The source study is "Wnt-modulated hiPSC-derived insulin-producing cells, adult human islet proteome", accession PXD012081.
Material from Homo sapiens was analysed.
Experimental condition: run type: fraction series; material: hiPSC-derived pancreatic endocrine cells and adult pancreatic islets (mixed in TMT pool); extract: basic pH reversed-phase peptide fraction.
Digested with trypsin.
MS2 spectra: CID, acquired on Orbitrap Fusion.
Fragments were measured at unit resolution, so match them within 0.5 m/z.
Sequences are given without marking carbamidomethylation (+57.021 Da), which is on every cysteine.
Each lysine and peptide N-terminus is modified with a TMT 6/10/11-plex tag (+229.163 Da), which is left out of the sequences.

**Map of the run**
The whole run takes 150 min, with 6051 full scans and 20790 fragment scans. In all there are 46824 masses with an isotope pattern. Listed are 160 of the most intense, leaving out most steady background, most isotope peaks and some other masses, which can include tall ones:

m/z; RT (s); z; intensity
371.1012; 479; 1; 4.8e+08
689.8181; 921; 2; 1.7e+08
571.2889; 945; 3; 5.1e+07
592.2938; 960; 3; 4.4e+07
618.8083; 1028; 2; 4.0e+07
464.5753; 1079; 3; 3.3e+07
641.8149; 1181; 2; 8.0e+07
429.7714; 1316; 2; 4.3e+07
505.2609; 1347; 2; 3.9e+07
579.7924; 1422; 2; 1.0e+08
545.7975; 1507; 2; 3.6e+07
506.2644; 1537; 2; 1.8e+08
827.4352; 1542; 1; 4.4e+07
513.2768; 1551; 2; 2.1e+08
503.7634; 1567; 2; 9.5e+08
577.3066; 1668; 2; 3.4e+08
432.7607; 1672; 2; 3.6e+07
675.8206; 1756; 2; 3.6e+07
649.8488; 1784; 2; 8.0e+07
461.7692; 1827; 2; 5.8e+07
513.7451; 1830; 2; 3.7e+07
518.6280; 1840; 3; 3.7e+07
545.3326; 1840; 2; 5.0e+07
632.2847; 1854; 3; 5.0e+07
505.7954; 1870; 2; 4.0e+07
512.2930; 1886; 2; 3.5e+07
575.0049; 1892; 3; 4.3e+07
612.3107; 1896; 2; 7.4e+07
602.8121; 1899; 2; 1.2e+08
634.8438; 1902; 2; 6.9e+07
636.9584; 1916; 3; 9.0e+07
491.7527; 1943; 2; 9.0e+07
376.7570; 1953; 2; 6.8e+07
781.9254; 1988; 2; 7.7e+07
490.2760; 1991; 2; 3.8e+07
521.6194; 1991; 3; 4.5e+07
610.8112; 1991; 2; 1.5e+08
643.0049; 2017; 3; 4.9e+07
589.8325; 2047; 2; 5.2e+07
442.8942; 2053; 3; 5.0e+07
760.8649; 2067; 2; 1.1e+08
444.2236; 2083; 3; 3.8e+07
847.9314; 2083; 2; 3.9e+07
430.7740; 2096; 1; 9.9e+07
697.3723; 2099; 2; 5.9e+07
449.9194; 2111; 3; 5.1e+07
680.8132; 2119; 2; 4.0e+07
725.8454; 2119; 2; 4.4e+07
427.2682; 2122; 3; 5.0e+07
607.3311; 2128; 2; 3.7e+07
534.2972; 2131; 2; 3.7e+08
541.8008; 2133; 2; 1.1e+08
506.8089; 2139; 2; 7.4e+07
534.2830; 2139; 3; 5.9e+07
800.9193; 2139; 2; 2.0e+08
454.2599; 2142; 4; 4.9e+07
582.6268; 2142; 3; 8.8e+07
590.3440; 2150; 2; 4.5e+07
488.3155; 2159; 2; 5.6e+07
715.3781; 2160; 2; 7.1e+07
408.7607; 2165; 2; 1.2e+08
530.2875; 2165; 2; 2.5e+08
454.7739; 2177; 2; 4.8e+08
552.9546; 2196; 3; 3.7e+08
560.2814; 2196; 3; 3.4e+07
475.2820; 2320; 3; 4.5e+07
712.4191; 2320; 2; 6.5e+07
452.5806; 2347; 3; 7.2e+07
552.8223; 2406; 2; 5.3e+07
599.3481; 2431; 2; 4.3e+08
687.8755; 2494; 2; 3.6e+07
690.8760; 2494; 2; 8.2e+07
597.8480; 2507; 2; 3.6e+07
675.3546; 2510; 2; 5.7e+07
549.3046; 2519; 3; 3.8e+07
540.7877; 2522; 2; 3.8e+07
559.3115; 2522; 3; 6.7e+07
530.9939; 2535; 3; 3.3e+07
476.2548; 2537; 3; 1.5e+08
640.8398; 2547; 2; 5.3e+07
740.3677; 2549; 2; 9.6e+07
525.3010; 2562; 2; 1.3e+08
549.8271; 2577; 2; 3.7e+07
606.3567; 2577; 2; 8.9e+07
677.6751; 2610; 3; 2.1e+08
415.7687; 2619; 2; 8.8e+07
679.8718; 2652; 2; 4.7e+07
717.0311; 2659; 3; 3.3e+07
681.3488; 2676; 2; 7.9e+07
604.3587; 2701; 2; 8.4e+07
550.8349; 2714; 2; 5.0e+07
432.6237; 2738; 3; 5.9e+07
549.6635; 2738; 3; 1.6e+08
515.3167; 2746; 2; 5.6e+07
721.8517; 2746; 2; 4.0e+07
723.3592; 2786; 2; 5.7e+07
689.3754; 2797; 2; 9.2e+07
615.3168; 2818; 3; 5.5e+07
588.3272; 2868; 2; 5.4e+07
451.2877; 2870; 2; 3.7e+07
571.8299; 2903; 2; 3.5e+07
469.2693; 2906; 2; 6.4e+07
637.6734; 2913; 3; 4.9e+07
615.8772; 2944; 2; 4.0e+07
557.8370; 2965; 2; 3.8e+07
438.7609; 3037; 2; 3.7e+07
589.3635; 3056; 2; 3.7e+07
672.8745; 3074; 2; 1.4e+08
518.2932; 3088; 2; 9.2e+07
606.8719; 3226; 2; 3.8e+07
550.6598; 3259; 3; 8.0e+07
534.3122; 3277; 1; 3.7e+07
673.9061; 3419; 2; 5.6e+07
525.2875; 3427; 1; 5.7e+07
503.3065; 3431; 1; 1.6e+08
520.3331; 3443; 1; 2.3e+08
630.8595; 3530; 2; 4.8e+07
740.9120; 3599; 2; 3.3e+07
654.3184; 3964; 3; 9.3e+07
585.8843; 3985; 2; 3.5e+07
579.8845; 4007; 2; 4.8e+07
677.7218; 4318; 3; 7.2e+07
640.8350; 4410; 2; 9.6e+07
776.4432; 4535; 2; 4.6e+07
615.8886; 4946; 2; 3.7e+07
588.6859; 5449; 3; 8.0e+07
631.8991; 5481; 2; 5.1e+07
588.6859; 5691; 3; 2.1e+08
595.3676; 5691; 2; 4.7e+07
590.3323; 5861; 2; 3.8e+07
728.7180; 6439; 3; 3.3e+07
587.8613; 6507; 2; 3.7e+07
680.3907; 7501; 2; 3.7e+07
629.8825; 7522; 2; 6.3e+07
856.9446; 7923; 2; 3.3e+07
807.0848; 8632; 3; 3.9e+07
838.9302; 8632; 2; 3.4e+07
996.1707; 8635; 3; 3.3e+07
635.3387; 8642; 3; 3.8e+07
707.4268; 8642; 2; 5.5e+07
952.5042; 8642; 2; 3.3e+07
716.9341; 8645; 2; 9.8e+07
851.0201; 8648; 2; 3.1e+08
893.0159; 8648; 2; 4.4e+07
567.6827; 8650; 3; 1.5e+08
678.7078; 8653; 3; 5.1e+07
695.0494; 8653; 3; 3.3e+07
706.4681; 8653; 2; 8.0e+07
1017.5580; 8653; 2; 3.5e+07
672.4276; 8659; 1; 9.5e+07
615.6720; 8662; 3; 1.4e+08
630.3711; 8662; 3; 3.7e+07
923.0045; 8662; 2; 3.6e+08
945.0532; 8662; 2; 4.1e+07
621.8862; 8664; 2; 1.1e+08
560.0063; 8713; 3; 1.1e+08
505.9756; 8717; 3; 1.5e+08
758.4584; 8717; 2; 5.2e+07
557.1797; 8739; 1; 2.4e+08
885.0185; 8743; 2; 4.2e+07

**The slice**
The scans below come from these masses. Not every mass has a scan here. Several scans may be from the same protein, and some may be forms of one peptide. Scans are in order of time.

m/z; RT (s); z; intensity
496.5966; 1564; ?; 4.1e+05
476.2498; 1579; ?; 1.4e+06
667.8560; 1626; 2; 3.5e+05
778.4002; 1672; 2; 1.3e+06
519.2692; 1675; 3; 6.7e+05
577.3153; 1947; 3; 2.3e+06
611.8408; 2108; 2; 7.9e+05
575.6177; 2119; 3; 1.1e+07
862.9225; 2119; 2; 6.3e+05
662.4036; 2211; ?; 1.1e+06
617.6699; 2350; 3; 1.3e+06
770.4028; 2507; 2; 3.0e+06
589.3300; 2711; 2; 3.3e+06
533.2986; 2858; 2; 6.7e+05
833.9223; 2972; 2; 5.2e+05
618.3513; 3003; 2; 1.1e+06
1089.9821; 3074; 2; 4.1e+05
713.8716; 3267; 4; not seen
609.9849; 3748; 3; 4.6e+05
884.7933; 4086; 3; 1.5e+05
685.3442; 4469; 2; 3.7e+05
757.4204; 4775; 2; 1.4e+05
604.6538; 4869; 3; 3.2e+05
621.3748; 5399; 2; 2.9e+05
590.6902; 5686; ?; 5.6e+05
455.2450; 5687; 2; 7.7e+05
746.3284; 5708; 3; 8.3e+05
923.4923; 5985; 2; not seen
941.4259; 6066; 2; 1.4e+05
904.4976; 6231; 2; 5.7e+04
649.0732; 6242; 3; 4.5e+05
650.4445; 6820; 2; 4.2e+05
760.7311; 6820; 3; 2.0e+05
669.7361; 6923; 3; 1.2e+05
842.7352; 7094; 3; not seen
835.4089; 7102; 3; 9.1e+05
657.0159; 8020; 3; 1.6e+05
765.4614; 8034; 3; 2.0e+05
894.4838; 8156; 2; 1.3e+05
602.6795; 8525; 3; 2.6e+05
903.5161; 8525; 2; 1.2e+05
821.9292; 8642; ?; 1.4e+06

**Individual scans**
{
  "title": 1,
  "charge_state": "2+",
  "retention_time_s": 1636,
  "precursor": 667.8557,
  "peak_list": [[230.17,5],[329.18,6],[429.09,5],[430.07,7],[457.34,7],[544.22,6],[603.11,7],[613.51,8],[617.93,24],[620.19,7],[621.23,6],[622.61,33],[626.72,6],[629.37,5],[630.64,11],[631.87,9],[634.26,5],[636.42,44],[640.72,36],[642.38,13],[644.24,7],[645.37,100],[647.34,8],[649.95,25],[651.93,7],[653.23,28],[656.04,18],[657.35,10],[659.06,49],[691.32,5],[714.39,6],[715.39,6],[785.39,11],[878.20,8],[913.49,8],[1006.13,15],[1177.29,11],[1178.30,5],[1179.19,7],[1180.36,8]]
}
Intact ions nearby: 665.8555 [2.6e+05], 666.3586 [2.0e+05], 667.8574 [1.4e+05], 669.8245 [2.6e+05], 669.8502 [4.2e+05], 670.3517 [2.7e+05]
Sequence: VQSLQQSCR
Estimated confidence: 99%
Matched peaks: 878.20 -> y7, 329.18 -> b1, 457.34 -> b2, 544.22 -> b3, 657.35 -> b4, 785.39 -> b5, 913.49 -> b6, 429.09 -> a2, 629.37 -> a4, 659.06 -> p-H2O^2

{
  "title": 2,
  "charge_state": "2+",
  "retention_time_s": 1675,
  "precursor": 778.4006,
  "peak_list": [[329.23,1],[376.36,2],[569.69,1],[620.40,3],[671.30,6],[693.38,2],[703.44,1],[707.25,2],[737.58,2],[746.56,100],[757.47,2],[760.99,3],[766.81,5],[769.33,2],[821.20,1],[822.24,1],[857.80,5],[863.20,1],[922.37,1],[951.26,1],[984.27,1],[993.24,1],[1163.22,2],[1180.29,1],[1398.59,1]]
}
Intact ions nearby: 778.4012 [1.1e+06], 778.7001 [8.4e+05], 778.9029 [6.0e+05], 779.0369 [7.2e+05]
Sequence: VM[+15.9949]EEESTEK
Estimated confidence: 90%
Matched peaks: 863.20 -> b5, 1163.22 -> b8-NH3

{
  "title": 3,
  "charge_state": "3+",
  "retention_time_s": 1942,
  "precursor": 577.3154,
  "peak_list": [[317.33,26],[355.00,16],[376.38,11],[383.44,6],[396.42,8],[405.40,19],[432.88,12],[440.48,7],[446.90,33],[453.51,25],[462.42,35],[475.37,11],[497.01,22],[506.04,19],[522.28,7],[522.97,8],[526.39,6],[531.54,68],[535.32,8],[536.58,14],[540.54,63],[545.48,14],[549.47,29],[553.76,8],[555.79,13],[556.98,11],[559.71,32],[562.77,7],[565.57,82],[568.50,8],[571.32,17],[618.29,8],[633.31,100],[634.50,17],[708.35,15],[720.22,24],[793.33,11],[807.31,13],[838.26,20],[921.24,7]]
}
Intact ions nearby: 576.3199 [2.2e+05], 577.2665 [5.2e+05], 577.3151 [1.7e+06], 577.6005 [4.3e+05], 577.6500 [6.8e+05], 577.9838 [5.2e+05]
Sequence: IVEHTNSSPCK
Estimated confidence: 99%
Matched peaks: 376.38 -> y1, 633.31 -> y3, 317.33 -> y3^2, 720.22 -> y4, 807.31 -> y5, 921.24 -> y6, 708.35 -> b4, 355.00 -> b4^2, 405.40 -> b5^2, 462.42 -> b6^2, 506.04 -> b7^2, 549.47 -> b8^2, 396.42 -> b5-H2O^2, 497.01 -> b7-H2O^2, 540.54 -> b8-H2O^2, 634.50 -> y3+i

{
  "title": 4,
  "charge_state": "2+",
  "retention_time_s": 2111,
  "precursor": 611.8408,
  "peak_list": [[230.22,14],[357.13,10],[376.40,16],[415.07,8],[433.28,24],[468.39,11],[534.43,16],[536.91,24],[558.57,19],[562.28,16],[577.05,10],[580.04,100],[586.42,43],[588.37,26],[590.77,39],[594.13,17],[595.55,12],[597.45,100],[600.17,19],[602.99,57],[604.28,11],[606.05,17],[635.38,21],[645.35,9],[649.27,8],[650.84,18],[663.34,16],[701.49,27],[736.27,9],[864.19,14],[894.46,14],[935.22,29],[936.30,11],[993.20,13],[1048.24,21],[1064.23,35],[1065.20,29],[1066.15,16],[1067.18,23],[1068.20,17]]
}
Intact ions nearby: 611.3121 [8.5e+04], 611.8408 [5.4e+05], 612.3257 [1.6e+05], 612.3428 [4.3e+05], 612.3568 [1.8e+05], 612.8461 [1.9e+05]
Sequence: GFQSSQALR
Estimated confidence: 99%
Matched peaks: 562.28 -> b3, 649.27 -> b4, 736.27 -> b5, 864.19 -> b6, 935.22 -> b7, 1048.24 -> b8, 602.99 -> p-H2O^2

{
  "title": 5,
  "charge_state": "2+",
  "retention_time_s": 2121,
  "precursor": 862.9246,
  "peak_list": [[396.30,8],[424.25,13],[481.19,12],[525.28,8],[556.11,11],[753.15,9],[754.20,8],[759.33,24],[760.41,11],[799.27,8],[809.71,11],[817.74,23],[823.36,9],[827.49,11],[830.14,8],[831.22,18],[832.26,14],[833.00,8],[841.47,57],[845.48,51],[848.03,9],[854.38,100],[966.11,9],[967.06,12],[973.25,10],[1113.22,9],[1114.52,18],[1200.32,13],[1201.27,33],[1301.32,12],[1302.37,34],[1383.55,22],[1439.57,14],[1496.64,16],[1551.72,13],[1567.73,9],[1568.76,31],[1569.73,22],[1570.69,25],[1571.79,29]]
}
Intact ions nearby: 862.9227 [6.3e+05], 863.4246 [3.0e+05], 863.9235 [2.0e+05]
Sequence: GHTSFVNSCYPAR
Estimated confidence: 90%
Matched peaks: 753.15 -> y6, 966.11 -> y8, 1113.22 -> y9, 1200.32 -> y10, 1301.32 -> y11, 424.25 -> b2, 525.28 -> b3, 759.33 -> b5, 1201.27 -> b9-H2O, 396.30 -> a2, 760.41 -> b5+i

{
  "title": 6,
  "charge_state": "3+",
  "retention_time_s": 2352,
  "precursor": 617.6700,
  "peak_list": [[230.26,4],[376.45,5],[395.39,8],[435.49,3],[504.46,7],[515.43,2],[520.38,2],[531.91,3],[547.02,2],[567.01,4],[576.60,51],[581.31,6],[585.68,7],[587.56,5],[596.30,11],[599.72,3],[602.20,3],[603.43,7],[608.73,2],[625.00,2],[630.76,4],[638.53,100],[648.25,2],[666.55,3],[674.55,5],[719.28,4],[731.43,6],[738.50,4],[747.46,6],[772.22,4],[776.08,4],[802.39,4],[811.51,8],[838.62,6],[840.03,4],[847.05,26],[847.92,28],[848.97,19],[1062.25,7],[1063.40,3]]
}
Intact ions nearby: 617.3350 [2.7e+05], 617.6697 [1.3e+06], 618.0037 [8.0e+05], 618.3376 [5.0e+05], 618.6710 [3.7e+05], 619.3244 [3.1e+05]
Sequence: ACDGRPYAGAVQK
Estimated confidence: 99%
Matched peaks: 376.45 -> y1, 504.46 -> y2, 603.43 -> y3, 731.43 -> y5, 531.91 -> y8^2, 638.53 -> y10^2, 776.08 -> y12^2, 576.60 -> b3, 395.39 -> b5^2, 625.00 -> b10^2, 738.50 -> b12^2

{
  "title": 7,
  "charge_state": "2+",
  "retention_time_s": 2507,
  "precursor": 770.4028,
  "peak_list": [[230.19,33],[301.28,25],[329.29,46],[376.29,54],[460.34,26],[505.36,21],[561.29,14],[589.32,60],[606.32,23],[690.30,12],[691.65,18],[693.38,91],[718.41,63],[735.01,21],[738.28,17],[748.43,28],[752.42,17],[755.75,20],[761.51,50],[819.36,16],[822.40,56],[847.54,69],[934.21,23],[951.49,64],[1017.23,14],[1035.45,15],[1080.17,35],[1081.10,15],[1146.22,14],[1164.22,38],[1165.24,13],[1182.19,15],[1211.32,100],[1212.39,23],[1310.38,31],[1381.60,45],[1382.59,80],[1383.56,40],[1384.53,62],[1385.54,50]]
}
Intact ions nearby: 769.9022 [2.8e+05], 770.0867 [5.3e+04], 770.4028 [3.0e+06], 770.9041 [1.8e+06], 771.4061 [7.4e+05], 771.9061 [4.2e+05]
Sequence: VMEEESTEK
Estimated confidence: 99%
Matched peaks: 376.29 -> y1, 505.36 -> y2, 606.32 -> y3, 693.38 -> y4, 822.40 -> y5, 951.49 -> y6, 1211.32 -> y8, 329.29 -> b1, 460.34 -> b2, 589.32 -> b3, 718.41 -> b4, 847.54 -> b5, 1035.45 -> b7, 301.28 -> a1, 561.29 -> a3, 690.30 -> a4, 819.36 -> a5, 761.51 -> p-H2O^2, 1212.39 -> y8+i

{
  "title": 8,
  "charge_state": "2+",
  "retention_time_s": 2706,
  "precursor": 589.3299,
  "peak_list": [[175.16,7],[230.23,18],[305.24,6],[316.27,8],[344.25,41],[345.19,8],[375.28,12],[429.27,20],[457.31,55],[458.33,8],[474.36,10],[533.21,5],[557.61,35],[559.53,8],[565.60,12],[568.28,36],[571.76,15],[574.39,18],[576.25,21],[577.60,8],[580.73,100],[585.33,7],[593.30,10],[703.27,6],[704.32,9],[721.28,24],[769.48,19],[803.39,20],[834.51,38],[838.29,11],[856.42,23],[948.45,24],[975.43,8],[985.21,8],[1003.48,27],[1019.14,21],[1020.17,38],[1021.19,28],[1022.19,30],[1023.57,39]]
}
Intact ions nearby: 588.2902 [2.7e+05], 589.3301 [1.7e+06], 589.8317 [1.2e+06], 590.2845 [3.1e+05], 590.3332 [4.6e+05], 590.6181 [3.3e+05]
Sequence: NIQPSSFR
Estimated confidence: 99%
Matched peaks: 175.16 -> y1, 593.30 -> y5, 721.28 -> y6, 834.51 -> y7, 344.25 -> b1, 457.31 -> b2, 585.33 -> b3, 769.48 -> b5, 856.42 -> b6, 1003.48 -> b7, 305.24 -> y2-NH3, 576.25 -> y5-NH3, 703.27 -> y6-H2O, 704.32 -> y6-NH3, 568.28 -> b3-NH3, 316.27 -> a1, 429.27 -> a2, 580.73 -> p-H2O^2, 458.33 -> b2+i

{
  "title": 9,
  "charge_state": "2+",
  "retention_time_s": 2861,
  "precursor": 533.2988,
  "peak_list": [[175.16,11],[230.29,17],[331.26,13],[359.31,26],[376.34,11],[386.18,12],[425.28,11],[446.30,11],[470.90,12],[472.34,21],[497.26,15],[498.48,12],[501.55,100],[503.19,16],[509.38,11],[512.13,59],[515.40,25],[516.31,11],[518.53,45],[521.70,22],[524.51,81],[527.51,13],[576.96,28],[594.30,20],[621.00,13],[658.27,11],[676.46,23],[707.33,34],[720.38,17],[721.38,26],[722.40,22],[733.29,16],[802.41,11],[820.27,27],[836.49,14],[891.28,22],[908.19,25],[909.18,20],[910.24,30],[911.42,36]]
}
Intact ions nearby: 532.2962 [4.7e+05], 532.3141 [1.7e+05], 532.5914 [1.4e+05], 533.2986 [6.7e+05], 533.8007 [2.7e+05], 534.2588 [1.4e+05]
Sequence: ELGFGSAR
Estimated confidence: 99%
Matched peaks: 175.16 -> y1, 594.30 -> y6, 707.33 -> y7, 359.31 -> b1, 472.34 -> b2, 676.46 -> b4, 733.29 -> b5, 820.27 -> b6, 891.28 -> b7, 658.27 -> b4-H2O, 802.41 -> b6-H2O, 331.26 -> a1, 501.55 -> a3, 524.51 -> p-H2O^2

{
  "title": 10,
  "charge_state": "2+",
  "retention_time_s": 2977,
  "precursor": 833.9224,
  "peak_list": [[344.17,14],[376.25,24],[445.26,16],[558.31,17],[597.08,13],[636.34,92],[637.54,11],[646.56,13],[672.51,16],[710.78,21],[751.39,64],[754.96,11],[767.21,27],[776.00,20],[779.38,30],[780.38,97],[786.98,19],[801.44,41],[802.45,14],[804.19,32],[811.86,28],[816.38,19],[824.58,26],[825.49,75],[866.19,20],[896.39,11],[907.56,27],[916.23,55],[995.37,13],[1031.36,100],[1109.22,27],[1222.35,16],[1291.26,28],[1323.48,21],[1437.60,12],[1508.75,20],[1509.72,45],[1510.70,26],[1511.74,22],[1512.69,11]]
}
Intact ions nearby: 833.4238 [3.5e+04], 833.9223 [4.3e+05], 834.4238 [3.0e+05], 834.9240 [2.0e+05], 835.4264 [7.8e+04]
Sequence: NTLNEDDMEK
Estimated confidence: 99%
Matched peaks: 376.25 -> y1, 636.34 -> y3, 751.39 -> y4, 866.19 -> y5, 995.37 -> y6, 1109.22 -> y7, 1222.35 -> y8, 1323.48 -> y9, 344.17 -> b1, 445.26 -> b2, 558.31 -> b3, 672.51 -> b4, 801.44 -> b5, 916.23 -> b6, 1031.36 -> b7, 1291.26 -> b9, 824.58 -> p-H2O^2, 637.54 -> y3+i, 802.45 -> b5+i

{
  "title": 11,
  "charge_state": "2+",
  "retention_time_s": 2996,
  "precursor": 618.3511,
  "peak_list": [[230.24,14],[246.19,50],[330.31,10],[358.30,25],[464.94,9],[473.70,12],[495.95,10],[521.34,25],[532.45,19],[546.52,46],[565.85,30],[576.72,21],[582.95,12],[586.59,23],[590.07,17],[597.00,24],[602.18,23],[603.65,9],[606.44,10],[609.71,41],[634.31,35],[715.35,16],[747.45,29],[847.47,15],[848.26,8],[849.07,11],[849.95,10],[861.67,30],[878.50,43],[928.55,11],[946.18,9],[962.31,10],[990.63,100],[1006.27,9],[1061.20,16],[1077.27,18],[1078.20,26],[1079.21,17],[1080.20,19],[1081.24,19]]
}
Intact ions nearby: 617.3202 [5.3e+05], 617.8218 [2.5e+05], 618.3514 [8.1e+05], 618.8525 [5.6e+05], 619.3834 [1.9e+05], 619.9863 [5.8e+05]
Sequence: QYILNEAR
Estimated confidence: 99%
Matched peaks: 246.19 -> y2, 602.18 -> y5, 715.35 -> y6, 878.50 -> y7, 358.30 -> b1, 521.34 -> b2, 634.31 -> b3, 747.45 -> b4, 861.67 -> b5, 990.63 -> b6, 330.31 -> a1, 606.44 -> a3, 609.71 -> p-H2O^2

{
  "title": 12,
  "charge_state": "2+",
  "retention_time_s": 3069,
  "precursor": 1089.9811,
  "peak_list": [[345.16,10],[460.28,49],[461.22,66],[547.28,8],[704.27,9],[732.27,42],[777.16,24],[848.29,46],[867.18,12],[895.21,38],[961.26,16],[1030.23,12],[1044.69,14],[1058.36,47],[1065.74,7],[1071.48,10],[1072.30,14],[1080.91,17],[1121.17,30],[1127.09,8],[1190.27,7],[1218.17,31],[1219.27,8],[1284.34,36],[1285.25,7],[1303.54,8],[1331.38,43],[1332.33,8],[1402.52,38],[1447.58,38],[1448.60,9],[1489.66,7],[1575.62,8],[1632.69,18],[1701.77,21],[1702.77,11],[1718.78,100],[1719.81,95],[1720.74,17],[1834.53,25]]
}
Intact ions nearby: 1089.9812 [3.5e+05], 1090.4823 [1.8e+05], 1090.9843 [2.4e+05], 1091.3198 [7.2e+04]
Sequence: DDSGQYYCIASNDAGSAR
Estimated confidence: 99%
Matched peaks: 461.22 -> y5, 777.16 -> y8, 848.29 -> y9, 961.26 -> y10, 1121.17 -> y11, 1284.34 -> y12, 1447.58 -> y13, 1632.69 -> y15, 1834.53 -> y17, 345.16 -> b1, 460.28 -> b2, 547.28 -> b3, 732.27 -> b5, 895.21 -> b6, 1058.36 -> b7, 1218.17 -> b8, 1331.38 -> b9, 1402.52 -> b10, 1489.66 -> b11, 1718.78 -> b13, 704.27 -> a5, 867.18 -> a6, 1030.23 -> a7, 1190.27 -> a8, 1303.54 -> a9, 1701.77 -> y16-H2O or b13-NH3, 1080.91 -> p-H2O^2, 1219.27 -> b8+i, 1285.25 -> y12+i, 1332.33 -> b9+i, 1448.60 -> y13+i

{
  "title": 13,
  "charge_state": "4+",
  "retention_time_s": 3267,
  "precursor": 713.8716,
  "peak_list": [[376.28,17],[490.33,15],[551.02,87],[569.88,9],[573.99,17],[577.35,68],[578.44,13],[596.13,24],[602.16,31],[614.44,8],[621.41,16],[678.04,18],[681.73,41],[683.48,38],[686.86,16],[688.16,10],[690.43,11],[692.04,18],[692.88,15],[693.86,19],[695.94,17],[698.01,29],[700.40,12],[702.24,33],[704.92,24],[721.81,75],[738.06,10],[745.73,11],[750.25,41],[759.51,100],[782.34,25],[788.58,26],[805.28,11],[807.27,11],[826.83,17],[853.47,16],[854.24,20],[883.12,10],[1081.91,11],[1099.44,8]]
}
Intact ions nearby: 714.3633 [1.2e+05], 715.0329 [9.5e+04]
Sequence: HTHIDKPDCSGPPM[+15.9949]DISNK
Estimated confidence: 99%
Matched peaks: 376.28 -> y1, 490.33 -> y2, 577.35 -> y3, 690.43 -> y4, 805.28 -> y5, 573.99 -> y8^2, 750.25 -> y16^3, 702.24 -> b8^2, 551.02 -> b10^3, 854.24 -> b11^2, 569.88 -> b11^3, 683.48 -> b14^3, 1081.91 -> b15^2, 721.81 -> b15^3, 759.51 -> b16^3, 700.40 -> b4-H2O, 596.13 -> b6^2 or b12-H2O^3, 602.16 -> y9^2 or b12^3, 788.58 -> b17^3 or y5-NH3, 578.44 -> y3+i

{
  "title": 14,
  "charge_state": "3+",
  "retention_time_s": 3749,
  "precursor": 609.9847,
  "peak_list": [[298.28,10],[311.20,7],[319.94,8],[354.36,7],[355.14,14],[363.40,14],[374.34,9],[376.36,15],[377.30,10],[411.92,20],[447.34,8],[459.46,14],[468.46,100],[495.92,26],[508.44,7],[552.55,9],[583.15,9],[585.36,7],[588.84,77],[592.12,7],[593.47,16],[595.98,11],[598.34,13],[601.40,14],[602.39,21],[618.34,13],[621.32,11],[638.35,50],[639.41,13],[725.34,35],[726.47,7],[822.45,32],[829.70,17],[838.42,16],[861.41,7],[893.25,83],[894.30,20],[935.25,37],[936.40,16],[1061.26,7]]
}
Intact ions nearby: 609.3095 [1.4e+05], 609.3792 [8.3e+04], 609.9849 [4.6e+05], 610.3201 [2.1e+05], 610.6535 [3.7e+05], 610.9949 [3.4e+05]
Sequence: M[+15.9949]MLSGGAPLSPQTHR
Estimated confidence: 90%
Competing matches: MM[+15.9949]LSGGAPLSPQTHR (5%)
The fragments leave the site open.
Matched peaks for the first candidate: 638.35 -> y5, 319.94 -> y5^2, 725.34 -> y6, 363.40 -> y6^2, 838.42 -> y7, 468.46 -> y8^2, 621.32 -> b3, 822.45 -> b6, 447.34 -> b7^2, 495.92 -> b8^2, 595.98 -> b10^2, 459.46 -> y8-H2O^2, 355.14 -> y10^3 or b4^2, 639.41 -> y5+i

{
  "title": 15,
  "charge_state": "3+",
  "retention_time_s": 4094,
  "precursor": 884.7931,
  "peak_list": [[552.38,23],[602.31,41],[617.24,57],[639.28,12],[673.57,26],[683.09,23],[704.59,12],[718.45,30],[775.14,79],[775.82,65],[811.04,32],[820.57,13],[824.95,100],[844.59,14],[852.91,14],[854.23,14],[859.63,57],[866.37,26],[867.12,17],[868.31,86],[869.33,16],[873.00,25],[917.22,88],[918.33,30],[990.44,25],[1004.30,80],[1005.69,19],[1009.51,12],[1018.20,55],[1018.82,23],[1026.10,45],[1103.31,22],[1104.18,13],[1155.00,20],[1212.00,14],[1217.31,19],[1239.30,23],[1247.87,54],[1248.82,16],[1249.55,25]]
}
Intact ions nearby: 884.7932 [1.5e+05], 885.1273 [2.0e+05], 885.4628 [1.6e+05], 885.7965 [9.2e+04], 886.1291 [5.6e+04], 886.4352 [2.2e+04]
Sequence: NTGDKESSSANVSPFAPGVSSR
Estimated confidence: 99%
Matched peaks: 602.31 -> y6, 917.22 -> y9, 1004.30 -> y10, 1217.31 -> y12, 1018.20 -> y18^2, 1155.00 -> y21^2, 617.24 -> b4, 639.28 -> b8^2, 718.45 -> b10^2, 824.95 -> b12^2, 868.31 -> b13^2, 990.44 -> b15^2, 1026.10 -> b16^2, 1239.30 -> b21^2, 1009.51 -> y18-H2O^2, 1249.55 -> a8, 552.38 -> y11^2 or b6^2, 775.14 -> y16^2 or b11^2, 1103.31 -> y11 or b6, 918.33 -> y9+i

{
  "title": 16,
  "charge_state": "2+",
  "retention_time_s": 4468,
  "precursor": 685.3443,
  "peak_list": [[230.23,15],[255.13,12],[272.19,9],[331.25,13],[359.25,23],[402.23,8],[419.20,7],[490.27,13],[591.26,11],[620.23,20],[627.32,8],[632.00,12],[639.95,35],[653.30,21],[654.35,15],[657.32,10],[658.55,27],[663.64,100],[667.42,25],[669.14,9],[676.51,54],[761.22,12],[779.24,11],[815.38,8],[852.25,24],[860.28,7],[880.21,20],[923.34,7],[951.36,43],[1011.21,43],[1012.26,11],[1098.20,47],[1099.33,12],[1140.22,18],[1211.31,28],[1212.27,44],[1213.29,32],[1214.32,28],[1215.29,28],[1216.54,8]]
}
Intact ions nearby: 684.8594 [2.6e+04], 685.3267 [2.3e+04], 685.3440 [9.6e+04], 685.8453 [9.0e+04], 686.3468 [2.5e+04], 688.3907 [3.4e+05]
Sequence: EMTTCVFPR
Estimated confidence: 99%
Matched peaks: 272.19 -> y2, 419.20 -> y3, 779.24 -> y6, 880.21 -> y7, 1011.21 -> y8, 359.25 -> b1, 490.27 -> b2, 591.26 -> b3, 852.25 -> b5, 951.36 -> b6, 1098.20 -> b7, 255.13 -> y2-NH3, 402.23 -> y3-NH3, 761.22 -> y6-H2O, 331.25 -> a1, 923.34 -> a6, 676.51 -> p-H2O^2, 1012.26 -> y8+i, 1099.33 -> b7+i

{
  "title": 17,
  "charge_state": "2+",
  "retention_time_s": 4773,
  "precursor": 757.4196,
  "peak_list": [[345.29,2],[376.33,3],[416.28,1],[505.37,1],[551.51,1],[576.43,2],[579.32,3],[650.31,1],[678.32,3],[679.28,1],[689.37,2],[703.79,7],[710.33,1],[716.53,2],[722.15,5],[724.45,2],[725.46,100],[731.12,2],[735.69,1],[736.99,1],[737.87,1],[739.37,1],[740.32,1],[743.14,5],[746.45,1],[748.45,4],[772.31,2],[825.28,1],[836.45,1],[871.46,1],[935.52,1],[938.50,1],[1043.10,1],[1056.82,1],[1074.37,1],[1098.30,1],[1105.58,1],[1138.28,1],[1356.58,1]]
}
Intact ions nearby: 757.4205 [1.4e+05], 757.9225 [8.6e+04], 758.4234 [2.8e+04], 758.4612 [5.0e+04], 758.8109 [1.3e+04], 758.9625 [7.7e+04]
Sequence: DAYVM[+15.9949]IAEK
Estimated confidence: 90%
Matched peaks: 376.33 -> y1, 576.43 -> y3, 579.32 -> b3, 678.32 -> b4, 938.50 -> b6, 748.45 -> p-H2O^2, 679.28 -> b4+i

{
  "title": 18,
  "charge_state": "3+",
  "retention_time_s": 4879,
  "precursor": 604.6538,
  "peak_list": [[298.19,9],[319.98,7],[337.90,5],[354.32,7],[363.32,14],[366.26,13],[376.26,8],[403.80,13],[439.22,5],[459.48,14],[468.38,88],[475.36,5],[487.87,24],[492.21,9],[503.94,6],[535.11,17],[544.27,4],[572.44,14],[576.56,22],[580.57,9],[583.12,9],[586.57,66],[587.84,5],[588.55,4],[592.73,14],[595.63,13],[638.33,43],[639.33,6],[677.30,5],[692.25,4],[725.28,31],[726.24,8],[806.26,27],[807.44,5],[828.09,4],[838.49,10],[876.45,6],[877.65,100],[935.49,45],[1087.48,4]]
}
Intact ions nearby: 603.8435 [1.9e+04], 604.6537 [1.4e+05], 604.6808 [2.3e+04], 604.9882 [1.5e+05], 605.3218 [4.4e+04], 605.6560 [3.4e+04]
Compared with scan 14, the neutral mass is about 15.99 Da lighter. Shared peaks include scan 14's y5, y6, y6^2, y7 and y8^2. Moved by the same mass, divided by the ion's charge: scan 14's b6 to 806.26, b7^2 to 439.22, b8^2 to 487.87, b10^2 to 587.84.
Sequence: MMLSGGAPLSPQTHR
Estimated confidence: 99%
Matched peaks: 638.33 -> y5, 725.28 -> y6, 363.32 -> y6^2, 838.49 -> y7, 935.49 -> y8, 468.38 -> y8^2, 503.94 -> y9^2, 492.21 -> b2, 692.25 -> b4, 806.26 -> b6, 439.22 -> b7^2, 487.87 -> b8^2, 1087.48 -> b9, 544.27 -> b9^2, 587.84 -> b10^2, 459.48 -> y8-H2O^2, 639.33 -> y5+i, 726.24 -> y6+i, 807.44 -> b6+i

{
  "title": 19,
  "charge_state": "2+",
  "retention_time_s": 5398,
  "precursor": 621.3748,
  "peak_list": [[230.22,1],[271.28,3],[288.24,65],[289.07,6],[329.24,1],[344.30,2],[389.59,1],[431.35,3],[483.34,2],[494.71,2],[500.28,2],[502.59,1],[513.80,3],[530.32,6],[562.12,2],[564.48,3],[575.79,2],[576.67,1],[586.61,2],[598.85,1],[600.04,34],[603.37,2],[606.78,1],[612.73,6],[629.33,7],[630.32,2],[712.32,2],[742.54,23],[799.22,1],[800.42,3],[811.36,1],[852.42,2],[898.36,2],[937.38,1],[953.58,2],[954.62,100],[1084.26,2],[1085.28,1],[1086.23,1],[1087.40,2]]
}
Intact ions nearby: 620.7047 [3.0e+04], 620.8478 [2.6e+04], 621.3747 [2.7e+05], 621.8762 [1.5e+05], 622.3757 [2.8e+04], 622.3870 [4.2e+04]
Sequence: NSVVIPDLR
Estimated confidence: 99%
Matched peaks: 288.24 -> y2, 712.32 -> y6, 431.35 -> b2, 530.32 -> b3, 629.33 -> b4, 742.54 -> b5, 954.62 -> b7, 271.28 -> y2-NH3, 483.34 -> y4-NH3, 630.32 -> b4+i

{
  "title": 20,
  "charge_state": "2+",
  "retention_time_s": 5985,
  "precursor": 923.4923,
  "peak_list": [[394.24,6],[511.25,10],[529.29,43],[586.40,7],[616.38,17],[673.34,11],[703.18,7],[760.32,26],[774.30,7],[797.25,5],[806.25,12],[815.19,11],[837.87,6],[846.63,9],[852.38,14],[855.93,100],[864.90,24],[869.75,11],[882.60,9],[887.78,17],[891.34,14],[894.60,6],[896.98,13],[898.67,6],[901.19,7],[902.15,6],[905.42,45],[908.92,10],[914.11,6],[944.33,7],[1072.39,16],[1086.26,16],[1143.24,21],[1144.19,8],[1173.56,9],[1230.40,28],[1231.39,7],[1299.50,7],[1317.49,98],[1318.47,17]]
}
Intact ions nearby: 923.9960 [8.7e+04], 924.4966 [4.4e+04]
Sequence: VGSLSSPSQASSPGGTVV
Estimated confidence: 90%
Matched peaks: 529.29 -> y6, 616.38 -> y7, 703.18 -> y8, 774.30 -> y9, 1086.26 -> y12, 1173.56 -> y13, 586.40 -> b4, 673.34 -> b5, 760.32 -> b6, 944.33 -> b8, 1072.39 -> b9, 1143.24 -> b10, 1230.40 -> b11, 1317.49 -> b12, 511.25 -> y6-H2O, 1299.50 -> b12-H2O, 1144.19 -> b10+i, 1231.39 -> b11+i, 1318.47 -> b12+i

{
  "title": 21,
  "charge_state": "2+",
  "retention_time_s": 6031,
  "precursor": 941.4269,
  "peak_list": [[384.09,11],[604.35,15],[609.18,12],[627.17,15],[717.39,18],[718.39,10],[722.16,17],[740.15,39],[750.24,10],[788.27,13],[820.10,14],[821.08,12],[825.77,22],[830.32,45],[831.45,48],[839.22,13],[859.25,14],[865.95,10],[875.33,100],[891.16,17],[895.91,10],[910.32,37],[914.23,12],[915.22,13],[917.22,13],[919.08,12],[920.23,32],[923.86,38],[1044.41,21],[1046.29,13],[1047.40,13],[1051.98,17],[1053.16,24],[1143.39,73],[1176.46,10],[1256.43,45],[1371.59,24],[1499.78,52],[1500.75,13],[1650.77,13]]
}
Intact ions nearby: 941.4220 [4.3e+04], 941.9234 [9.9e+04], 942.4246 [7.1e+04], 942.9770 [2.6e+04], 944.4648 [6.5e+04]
Sequence: NPYLLSEEEDDDVD
Estimated confidence: 80%
Matched peaks: 604.35 -> b3, 717.39 -> b4, 830.32 -> b5, 917.22 -> b6, 1046.29 -> b7, 718.39 -> b4+i

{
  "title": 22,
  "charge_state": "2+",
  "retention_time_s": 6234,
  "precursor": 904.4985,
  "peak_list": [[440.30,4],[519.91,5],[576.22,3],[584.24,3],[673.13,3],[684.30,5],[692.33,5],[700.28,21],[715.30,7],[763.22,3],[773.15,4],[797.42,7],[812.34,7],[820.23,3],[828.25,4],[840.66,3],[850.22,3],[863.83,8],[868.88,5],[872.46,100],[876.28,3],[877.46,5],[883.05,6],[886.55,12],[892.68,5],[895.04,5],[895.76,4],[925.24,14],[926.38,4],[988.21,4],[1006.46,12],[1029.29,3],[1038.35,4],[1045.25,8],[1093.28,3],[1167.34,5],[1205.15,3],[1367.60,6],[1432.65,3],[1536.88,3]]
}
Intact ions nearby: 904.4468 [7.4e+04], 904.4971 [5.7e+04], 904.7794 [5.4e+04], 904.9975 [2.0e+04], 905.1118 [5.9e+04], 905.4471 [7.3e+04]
Sequence: QIEDLNM[+15.9949]TLEK
Estimated confidence: 60%
Matched peaks: 715.30 -> b4, 925.24 -> b6-NH3, 926.38 -> b6-NH3+i

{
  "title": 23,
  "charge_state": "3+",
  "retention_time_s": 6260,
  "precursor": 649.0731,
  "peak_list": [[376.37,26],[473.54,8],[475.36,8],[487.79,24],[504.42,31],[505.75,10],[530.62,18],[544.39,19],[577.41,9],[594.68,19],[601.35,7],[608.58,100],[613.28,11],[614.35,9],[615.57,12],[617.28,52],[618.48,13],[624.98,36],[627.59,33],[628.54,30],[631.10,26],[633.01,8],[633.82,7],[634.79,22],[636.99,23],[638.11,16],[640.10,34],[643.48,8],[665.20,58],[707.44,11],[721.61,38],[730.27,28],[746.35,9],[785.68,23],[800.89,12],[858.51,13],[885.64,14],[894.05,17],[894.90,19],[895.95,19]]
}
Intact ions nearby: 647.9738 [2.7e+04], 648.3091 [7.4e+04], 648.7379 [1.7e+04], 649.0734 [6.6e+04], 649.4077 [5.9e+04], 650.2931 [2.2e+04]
Sequence: DKNASLQLLQK
Estimated confidence: 99%
Matched peaks: 376.37 -> y1, 504.42 -> y2, 617.28 -> y3, 730.27 -> y4, 858.51 -> y5, 800.89 -> y10^2, 487.79 -> b5^2, 544.39 -> b6^2, 608.58 -> b7^2, 665.20 -> b8^2, 721.61 -> b9^2, 785.68 -> b10^2, 618.48 -> y3+i

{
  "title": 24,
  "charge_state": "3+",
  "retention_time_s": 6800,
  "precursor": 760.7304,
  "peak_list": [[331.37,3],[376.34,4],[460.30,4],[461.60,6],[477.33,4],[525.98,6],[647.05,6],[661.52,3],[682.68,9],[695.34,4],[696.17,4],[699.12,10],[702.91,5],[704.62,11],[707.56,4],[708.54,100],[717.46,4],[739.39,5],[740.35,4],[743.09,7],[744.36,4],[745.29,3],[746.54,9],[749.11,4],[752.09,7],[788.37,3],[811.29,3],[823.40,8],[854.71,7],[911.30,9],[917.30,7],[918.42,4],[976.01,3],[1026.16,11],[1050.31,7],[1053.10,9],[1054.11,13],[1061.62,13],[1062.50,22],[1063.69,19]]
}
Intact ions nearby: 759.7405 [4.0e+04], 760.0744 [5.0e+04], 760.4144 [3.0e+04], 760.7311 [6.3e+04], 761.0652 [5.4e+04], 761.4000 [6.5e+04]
Sequence: TEISGAEIAEEMEKER
Estimated confidence: 99%
Matched peaks: 661.52 -> y3, 525.98 -> y6^2, 682.68 -> y9^2, 854.71 -> y13^2, 911.30 -> y14^2, 460.30 -> b2, 717.46 -> b5, 788.37 -> b6, 917.30 -> b7, 918.42 -> b7+i

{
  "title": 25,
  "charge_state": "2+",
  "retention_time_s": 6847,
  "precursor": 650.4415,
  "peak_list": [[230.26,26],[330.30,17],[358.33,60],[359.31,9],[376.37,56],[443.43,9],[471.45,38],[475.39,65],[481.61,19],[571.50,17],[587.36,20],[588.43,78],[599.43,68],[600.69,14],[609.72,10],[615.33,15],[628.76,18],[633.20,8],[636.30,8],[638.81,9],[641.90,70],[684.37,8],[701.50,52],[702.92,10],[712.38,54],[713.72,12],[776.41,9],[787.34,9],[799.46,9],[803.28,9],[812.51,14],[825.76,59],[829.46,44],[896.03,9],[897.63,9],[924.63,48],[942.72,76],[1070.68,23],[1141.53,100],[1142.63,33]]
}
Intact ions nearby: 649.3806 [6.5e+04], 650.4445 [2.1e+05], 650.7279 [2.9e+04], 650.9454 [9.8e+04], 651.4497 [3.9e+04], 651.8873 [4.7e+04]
Sequence: QLQIIVK
Estimated confidence: 99%
Matched peaks: 376.37 -> y1, 475.39 -> y2, 588.43 -> y3, 701.50 -> y4, 829.46 -> y5, 942.72 -> y6, 358.33 -> b1, 471.45 -> b2, 599.43 -> b3, 712.38 -> b4, 825.76 -> b5, 924.63 -> b6, 812.51 -> y5-NH3, 330.30 -> a1, 443.43 -> a2, 571.50 -> a3 or y3-NH3, 641.90 -> p-H2O^2

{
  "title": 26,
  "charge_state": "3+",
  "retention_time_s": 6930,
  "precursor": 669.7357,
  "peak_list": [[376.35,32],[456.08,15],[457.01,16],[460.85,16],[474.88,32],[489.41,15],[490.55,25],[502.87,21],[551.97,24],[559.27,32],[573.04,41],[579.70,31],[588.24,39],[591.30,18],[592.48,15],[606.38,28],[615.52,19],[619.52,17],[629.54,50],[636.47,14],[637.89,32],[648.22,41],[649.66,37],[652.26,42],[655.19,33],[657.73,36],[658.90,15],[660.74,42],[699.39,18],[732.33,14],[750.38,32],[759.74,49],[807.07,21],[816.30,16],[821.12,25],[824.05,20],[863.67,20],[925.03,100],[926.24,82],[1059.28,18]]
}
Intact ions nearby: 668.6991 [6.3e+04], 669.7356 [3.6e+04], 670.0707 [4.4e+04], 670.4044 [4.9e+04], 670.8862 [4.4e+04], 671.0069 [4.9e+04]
Sequence: METKPVITCLK
Estimated confidence: 99%
Matched peaks: 376.35 -> y1, 489.41 -> y2, 649.66 -> y3, 750.38 -> y4, 863.67 -> y5, 759.74 -> y9^2, 824.05 -> y10^2, 490.55 -> b2, 591.30 -> b3, 474.88 -> b4^2, 573.04 -> b6^2, 629.54 -> b7^2

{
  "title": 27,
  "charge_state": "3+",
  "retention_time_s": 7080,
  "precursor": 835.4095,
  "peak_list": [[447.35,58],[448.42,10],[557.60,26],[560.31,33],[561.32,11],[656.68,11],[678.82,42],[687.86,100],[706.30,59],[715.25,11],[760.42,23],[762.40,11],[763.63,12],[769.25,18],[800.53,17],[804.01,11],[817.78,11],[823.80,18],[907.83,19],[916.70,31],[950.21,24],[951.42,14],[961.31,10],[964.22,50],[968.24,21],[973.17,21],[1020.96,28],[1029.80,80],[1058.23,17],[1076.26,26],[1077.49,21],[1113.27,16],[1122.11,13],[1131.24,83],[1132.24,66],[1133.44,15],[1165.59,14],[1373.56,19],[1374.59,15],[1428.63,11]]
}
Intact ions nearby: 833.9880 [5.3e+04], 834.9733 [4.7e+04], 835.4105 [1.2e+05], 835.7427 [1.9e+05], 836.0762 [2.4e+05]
Sequence: FQSDSSSYPTVDSNSLLGQSR
Estimated confidence: 90%
Matched peaks: 447.35 -> y4, 560.31 -> y5, 760.42 -> y7, 961.31 -> y9, 1076.26 -> y10, 1373.56 -> y13, 769.25 -> y14^2, 968.24 -> b7, 1131.24 -> b8, 1428.63 -> b11, 715.25 -> b11^2, 916.70 -> b15^2, 973.17 -> b16^2, 1029.80 -> b17^2, 1058.23 -> b18^2, 1122.11 -> b19^2, 1165.59 -> b20^2, 950.21 -> b7-H2O, 964.22 -> b16-H2O^2, 448.42 -> y4+i, 561.32 -> y5+i, 1132.24 -> b8+i, 1374.59 -> y13+i

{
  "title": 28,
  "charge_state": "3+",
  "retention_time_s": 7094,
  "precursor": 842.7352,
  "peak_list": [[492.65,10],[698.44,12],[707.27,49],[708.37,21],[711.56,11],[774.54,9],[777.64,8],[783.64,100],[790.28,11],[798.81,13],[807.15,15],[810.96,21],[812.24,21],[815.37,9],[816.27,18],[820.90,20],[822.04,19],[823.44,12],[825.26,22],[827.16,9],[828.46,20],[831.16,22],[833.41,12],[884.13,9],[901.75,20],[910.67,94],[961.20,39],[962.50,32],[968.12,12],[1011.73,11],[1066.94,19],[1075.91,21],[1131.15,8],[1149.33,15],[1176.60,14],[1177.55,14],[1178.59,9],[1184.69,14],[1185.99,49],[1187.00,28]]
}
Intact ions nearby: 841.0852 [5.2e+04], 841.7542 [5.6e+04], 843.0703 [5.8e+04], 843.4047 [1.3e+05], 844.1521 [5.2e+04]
Sequence: FQSDSSSYPTVDSNSLLGQSR plus a sodium ion in place of a proton (+21.982 Da), site not determined
Estimated confidence: 40%
Matched peaks: 961.20 -> y9, 698.44 -> y13^2, 823.44 -> y15^2, 910.67 -> y17^2, 968.12 -> y18^2, 1011.73 -> y19^2, 1075.91 -> y20^2, 707.27 -> b4, 783.64 -> b12^2, 827.16 -> b13^2, 884.13 -> b14^2, 1176.60 -> b20^2, 774.54 -> b12-H2O^2, 708.37 -> b4+i

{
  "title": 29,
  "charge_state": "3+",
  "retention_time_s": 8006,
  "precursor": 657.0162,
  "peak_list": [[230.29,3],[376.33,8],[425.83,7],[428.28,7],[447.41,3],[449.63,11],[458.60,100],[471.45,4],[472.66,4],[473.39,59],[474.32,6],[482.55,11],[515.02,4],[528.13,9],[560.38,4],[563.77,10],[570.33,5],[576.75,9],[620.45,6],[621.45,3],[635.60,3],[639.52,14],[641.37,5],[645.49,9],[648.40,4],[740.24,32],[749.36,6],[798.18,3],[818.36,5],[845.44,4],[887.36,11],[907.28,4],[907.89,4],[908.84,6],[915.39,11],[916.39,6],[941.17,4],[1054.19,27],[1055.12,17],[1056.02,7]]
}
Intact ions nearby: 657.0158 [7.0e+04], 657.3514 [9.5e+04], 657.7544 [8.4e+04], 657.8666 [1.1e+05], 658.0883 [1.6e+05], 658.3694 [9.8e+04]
Sequence: M[+15.9949]GPSYCLPPTFPK
Estimated confidence: 99%
Matched peaks: 376.33 -> y1, 473.39 -> y2, 620.45 -> y3, 818.36 -> y5, 915.39 -> y6, 458.60 -> y6^2, 515.02 -> y7^2, 941.17 -> b6, 471.45 -> b6^2, 528.13 -> b7^2, 576.75 -> b8^2, 740.24 -> b11-H2O^2, 449.63 -> y6-H2O^2 or y6-NH3^2, 474.32 -> y2+i, 916.39 -> y6+i

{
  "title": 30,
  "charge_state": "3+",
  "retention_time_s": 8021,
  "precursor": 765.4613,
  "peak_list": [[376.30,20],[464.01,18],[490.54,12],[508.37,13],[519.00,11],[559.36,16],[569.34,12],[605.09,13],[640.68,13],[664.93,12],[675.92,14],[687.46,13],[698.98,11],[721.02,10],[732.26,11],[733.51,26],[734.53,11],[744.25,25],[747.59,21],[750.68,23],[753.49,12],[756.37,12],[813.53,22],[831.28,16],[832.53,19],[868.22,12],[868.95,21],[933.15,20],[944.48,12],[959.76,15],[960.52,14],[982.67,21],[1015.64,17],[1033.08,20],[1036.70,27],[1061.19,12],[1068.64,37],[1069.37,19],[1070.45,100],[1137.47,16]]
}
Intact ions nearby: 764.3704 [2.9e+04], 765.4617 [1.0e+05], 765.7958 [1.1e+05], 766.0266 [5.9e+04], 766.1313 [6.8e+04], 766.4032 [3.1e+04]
Sequence: TVEGAGSIAAATGFVKK
Estimated confidence: 99%
Matched peaks: 376.30 -> y1, 733.51 -> y2, 832.53 -> y3, 490.54 -> y4^2, 1036.70 -> y5, 519.00 -> y5^2, 569.34 -> y6^2, 605.09 -> y7^2, 640.68 -> y8^2, 675.92 -> y9^2, 868.95 -> y14^2, 933.15 -> y15^2, 982.67 -> y16^2, 559.36 -> b3, 687.46 -> b5, 744.25 -> b6, 944.48 -> b8, 1015.64 -> b9, 508.37 -> b9^2, 1068.64 -> b10-H2O, 732.26 -> b14^2 or y10^2, 831.28 -> b7 or y13-H2O^2, 734.53 -> y2+i

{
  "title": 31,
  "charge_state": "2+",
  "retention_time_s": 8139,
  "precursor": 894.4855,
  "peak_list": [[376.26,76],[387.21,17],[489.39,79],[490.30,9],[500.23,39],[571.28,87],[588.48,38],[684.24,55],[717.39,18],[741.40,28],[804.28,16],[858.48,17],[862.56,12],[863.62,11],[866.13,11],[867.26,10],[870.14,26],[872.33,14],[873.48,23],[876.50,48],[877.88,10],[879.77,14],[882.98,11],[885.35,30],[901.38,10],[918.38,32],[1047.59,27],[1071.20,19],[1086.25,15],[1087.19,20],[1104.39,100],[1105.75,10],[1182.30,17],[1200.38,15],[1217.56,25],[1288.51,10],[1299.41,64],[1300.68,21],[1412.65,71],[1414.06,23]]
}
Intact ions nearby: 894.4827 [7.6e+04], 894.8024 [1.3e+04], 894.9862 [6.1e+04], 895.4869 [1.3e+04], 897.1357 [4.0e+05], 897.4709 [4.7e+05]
Sequence: no confident match

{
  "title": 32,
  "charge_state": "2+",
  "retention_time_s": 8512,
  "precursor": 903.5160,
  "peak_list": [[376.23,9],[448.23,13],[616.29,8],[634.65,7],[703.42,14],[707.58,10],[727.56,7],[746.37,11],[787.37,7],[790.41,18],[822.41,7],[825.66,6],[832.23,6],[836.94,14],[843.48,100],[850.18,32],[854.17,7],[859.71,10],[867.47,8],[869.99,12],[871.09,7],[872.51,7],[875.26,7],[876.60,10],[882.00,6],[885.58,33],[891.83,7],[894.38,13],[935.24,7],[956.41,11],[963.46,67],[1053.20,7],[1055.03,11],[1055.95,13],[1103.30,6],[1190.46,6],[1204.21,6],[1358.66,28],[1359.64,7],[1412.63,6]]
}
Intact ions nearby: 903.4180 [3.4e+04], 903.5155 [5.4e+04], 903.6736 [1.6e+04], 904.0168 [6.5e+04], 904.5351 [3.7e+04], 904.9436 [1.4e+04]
Sequence: SMPASFLPPSSVK
Estimated confidence: 99%
Matched peaks: 376.23 -> y1, 746.37 -> y5, 843.48 -> y6, 956.41 -> y7, 1358.66 -> y11, 448.23 -> b2, 616.29 -> b4, 703.42 -> b5, 963.46 -> b7, 832.23 -> b6-H2O, 1412.63 -> b12-H2O, 822.41 -> a6, 894.38 -> p-H2O^2, 1359.64 -> y11+i

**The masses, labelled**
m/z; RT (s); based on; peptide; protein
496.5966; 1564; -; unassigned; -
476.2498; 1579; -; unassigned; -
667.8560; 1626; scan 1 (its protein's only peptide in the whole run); VQSLQQSCR; PSMC3IP (rests on one peptide)
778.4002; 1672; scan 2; VM[+15.9949]EEESTEK; LARP7
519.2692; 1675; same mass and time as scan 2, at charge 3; VM[+15.9949]EEESTEK; LARP7
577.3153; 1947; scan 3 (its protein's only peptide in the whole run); IVEHTNSSPCK; NPR3 (rests on one peptide)
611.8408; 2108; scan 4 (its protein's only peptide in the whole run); GFQSSQALR; DUOX2 (rests on one peptide)
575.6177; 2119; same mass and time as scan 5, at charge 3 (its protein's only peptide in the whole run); GHTSFVNSCYPAR; SNRNP40 (rests on one peptide)
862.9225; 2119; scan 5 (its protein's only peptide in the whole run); GHTSFVNSCYPAR; SNRNP40 (rests on one peptide)
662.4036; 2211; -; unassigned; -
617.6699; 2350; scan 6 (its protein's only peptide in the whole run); ACDGRPYAGAVQK; WHR1 (rests on one peptide)
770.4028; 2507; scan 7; VMEEESTEK; LARP7
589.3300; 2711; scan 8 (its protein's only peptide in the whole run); NIQPSSFR; AFG2B (rests on one peptide)
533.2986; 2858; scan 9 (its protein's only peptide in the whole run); ELGFGSAR; LOXL3 (rests on one peptide)
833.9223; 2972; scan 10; NTLNEDDMEK; HEATR5B
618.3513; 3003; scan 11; QYILNEAR; LYRM1
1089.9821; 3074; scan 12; DDSGQYYCIASNDAGSAR; JAM3
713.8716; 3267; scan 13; HTHIDKPDCSGPPM[+15.9949]DISNK; TM9SF2
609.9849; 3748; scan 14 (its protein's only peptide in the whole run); M[+15.9949]MLSGGAPLSPQTHR (site uncertain); ACSL4 (rests on one peptide)
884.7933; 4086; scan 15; NTGDKESSSANVSPFAPGVSSR; HEATR5B
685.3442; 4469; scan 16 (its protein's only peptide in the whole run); EMTTCVFPR; PARN (rests on one peptide)
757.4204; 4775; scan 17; DAYVM[+15.9949]IAEK; PREX1
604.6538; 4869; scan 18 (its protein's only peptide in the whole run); MMLSGGAPLSPQTHR; ACSL4 (rests on one peptide)
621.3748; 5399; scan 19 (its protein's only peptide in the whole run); NSVVIPDLR; ROBO1 (rests on one peptide)
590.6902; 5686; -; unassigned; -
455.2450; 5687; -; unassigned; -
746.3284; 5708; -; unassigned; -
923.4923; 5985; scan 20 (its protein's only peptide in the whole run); VGSLSSPSQASSPGGTVV; WDR20 (rests on one peptide)
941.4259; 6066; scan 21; NPYLLSEEEDDDVD (uncertain); NEMF, if the peptide is right
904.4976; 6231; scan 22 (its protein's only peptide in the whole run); QIEDLNM[+15.9949]TLEK (uncertain); SPECC1L, if the peptide is right (rests on one peptide)
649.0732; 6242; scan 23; DKNASLQLLQK; PHLDB1
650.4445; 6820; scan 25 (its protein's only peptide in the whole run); QLQIIVK; CUZD1 (rests on one peptide)
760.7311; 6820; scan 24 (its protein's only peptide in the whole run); TEISGAEIAEEMEKER; ASAP2 (rests on one peptide)
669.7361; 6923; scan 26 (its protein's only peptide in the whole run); METKPVITCLK; TSPAN7 (rests on one peptide)
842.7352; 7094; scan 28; FQSDSSSYPTVDSNSLLGQSR + a sodium ion in place of a proton (+21.982 Da) (site open) (only a guess); SRRM2, if the peptide is right
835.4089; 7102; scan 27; FQSDSSSYPTVDSNSLLGQSR; SRRM2
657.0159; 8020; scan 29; M[+15.9949]GPSYCLPPTFPK; PFAS
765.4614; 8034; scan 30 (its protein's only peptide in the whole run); TVEGAGSIAAATGFVKK; SNCA (rests on one peptide)
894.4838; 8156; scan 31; unassigned; -
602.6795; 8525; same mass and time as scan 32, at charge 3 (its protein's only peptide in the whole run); SMPASFLPPSSVK; SQLE (rests on one peptide)
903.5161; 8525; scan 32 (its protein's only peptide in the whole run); SMPASFLPPSSVK; SQLE (rests on one peptide)
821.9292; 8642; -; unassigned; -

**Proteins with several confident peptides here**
- Scans 10 and 15: 2 peptides of HEAT repeat-containing protein 5B (HEATR5B, Q9P2D3). These scans cover residues 1111-1132 and 1681-1690 of its 2071 residues.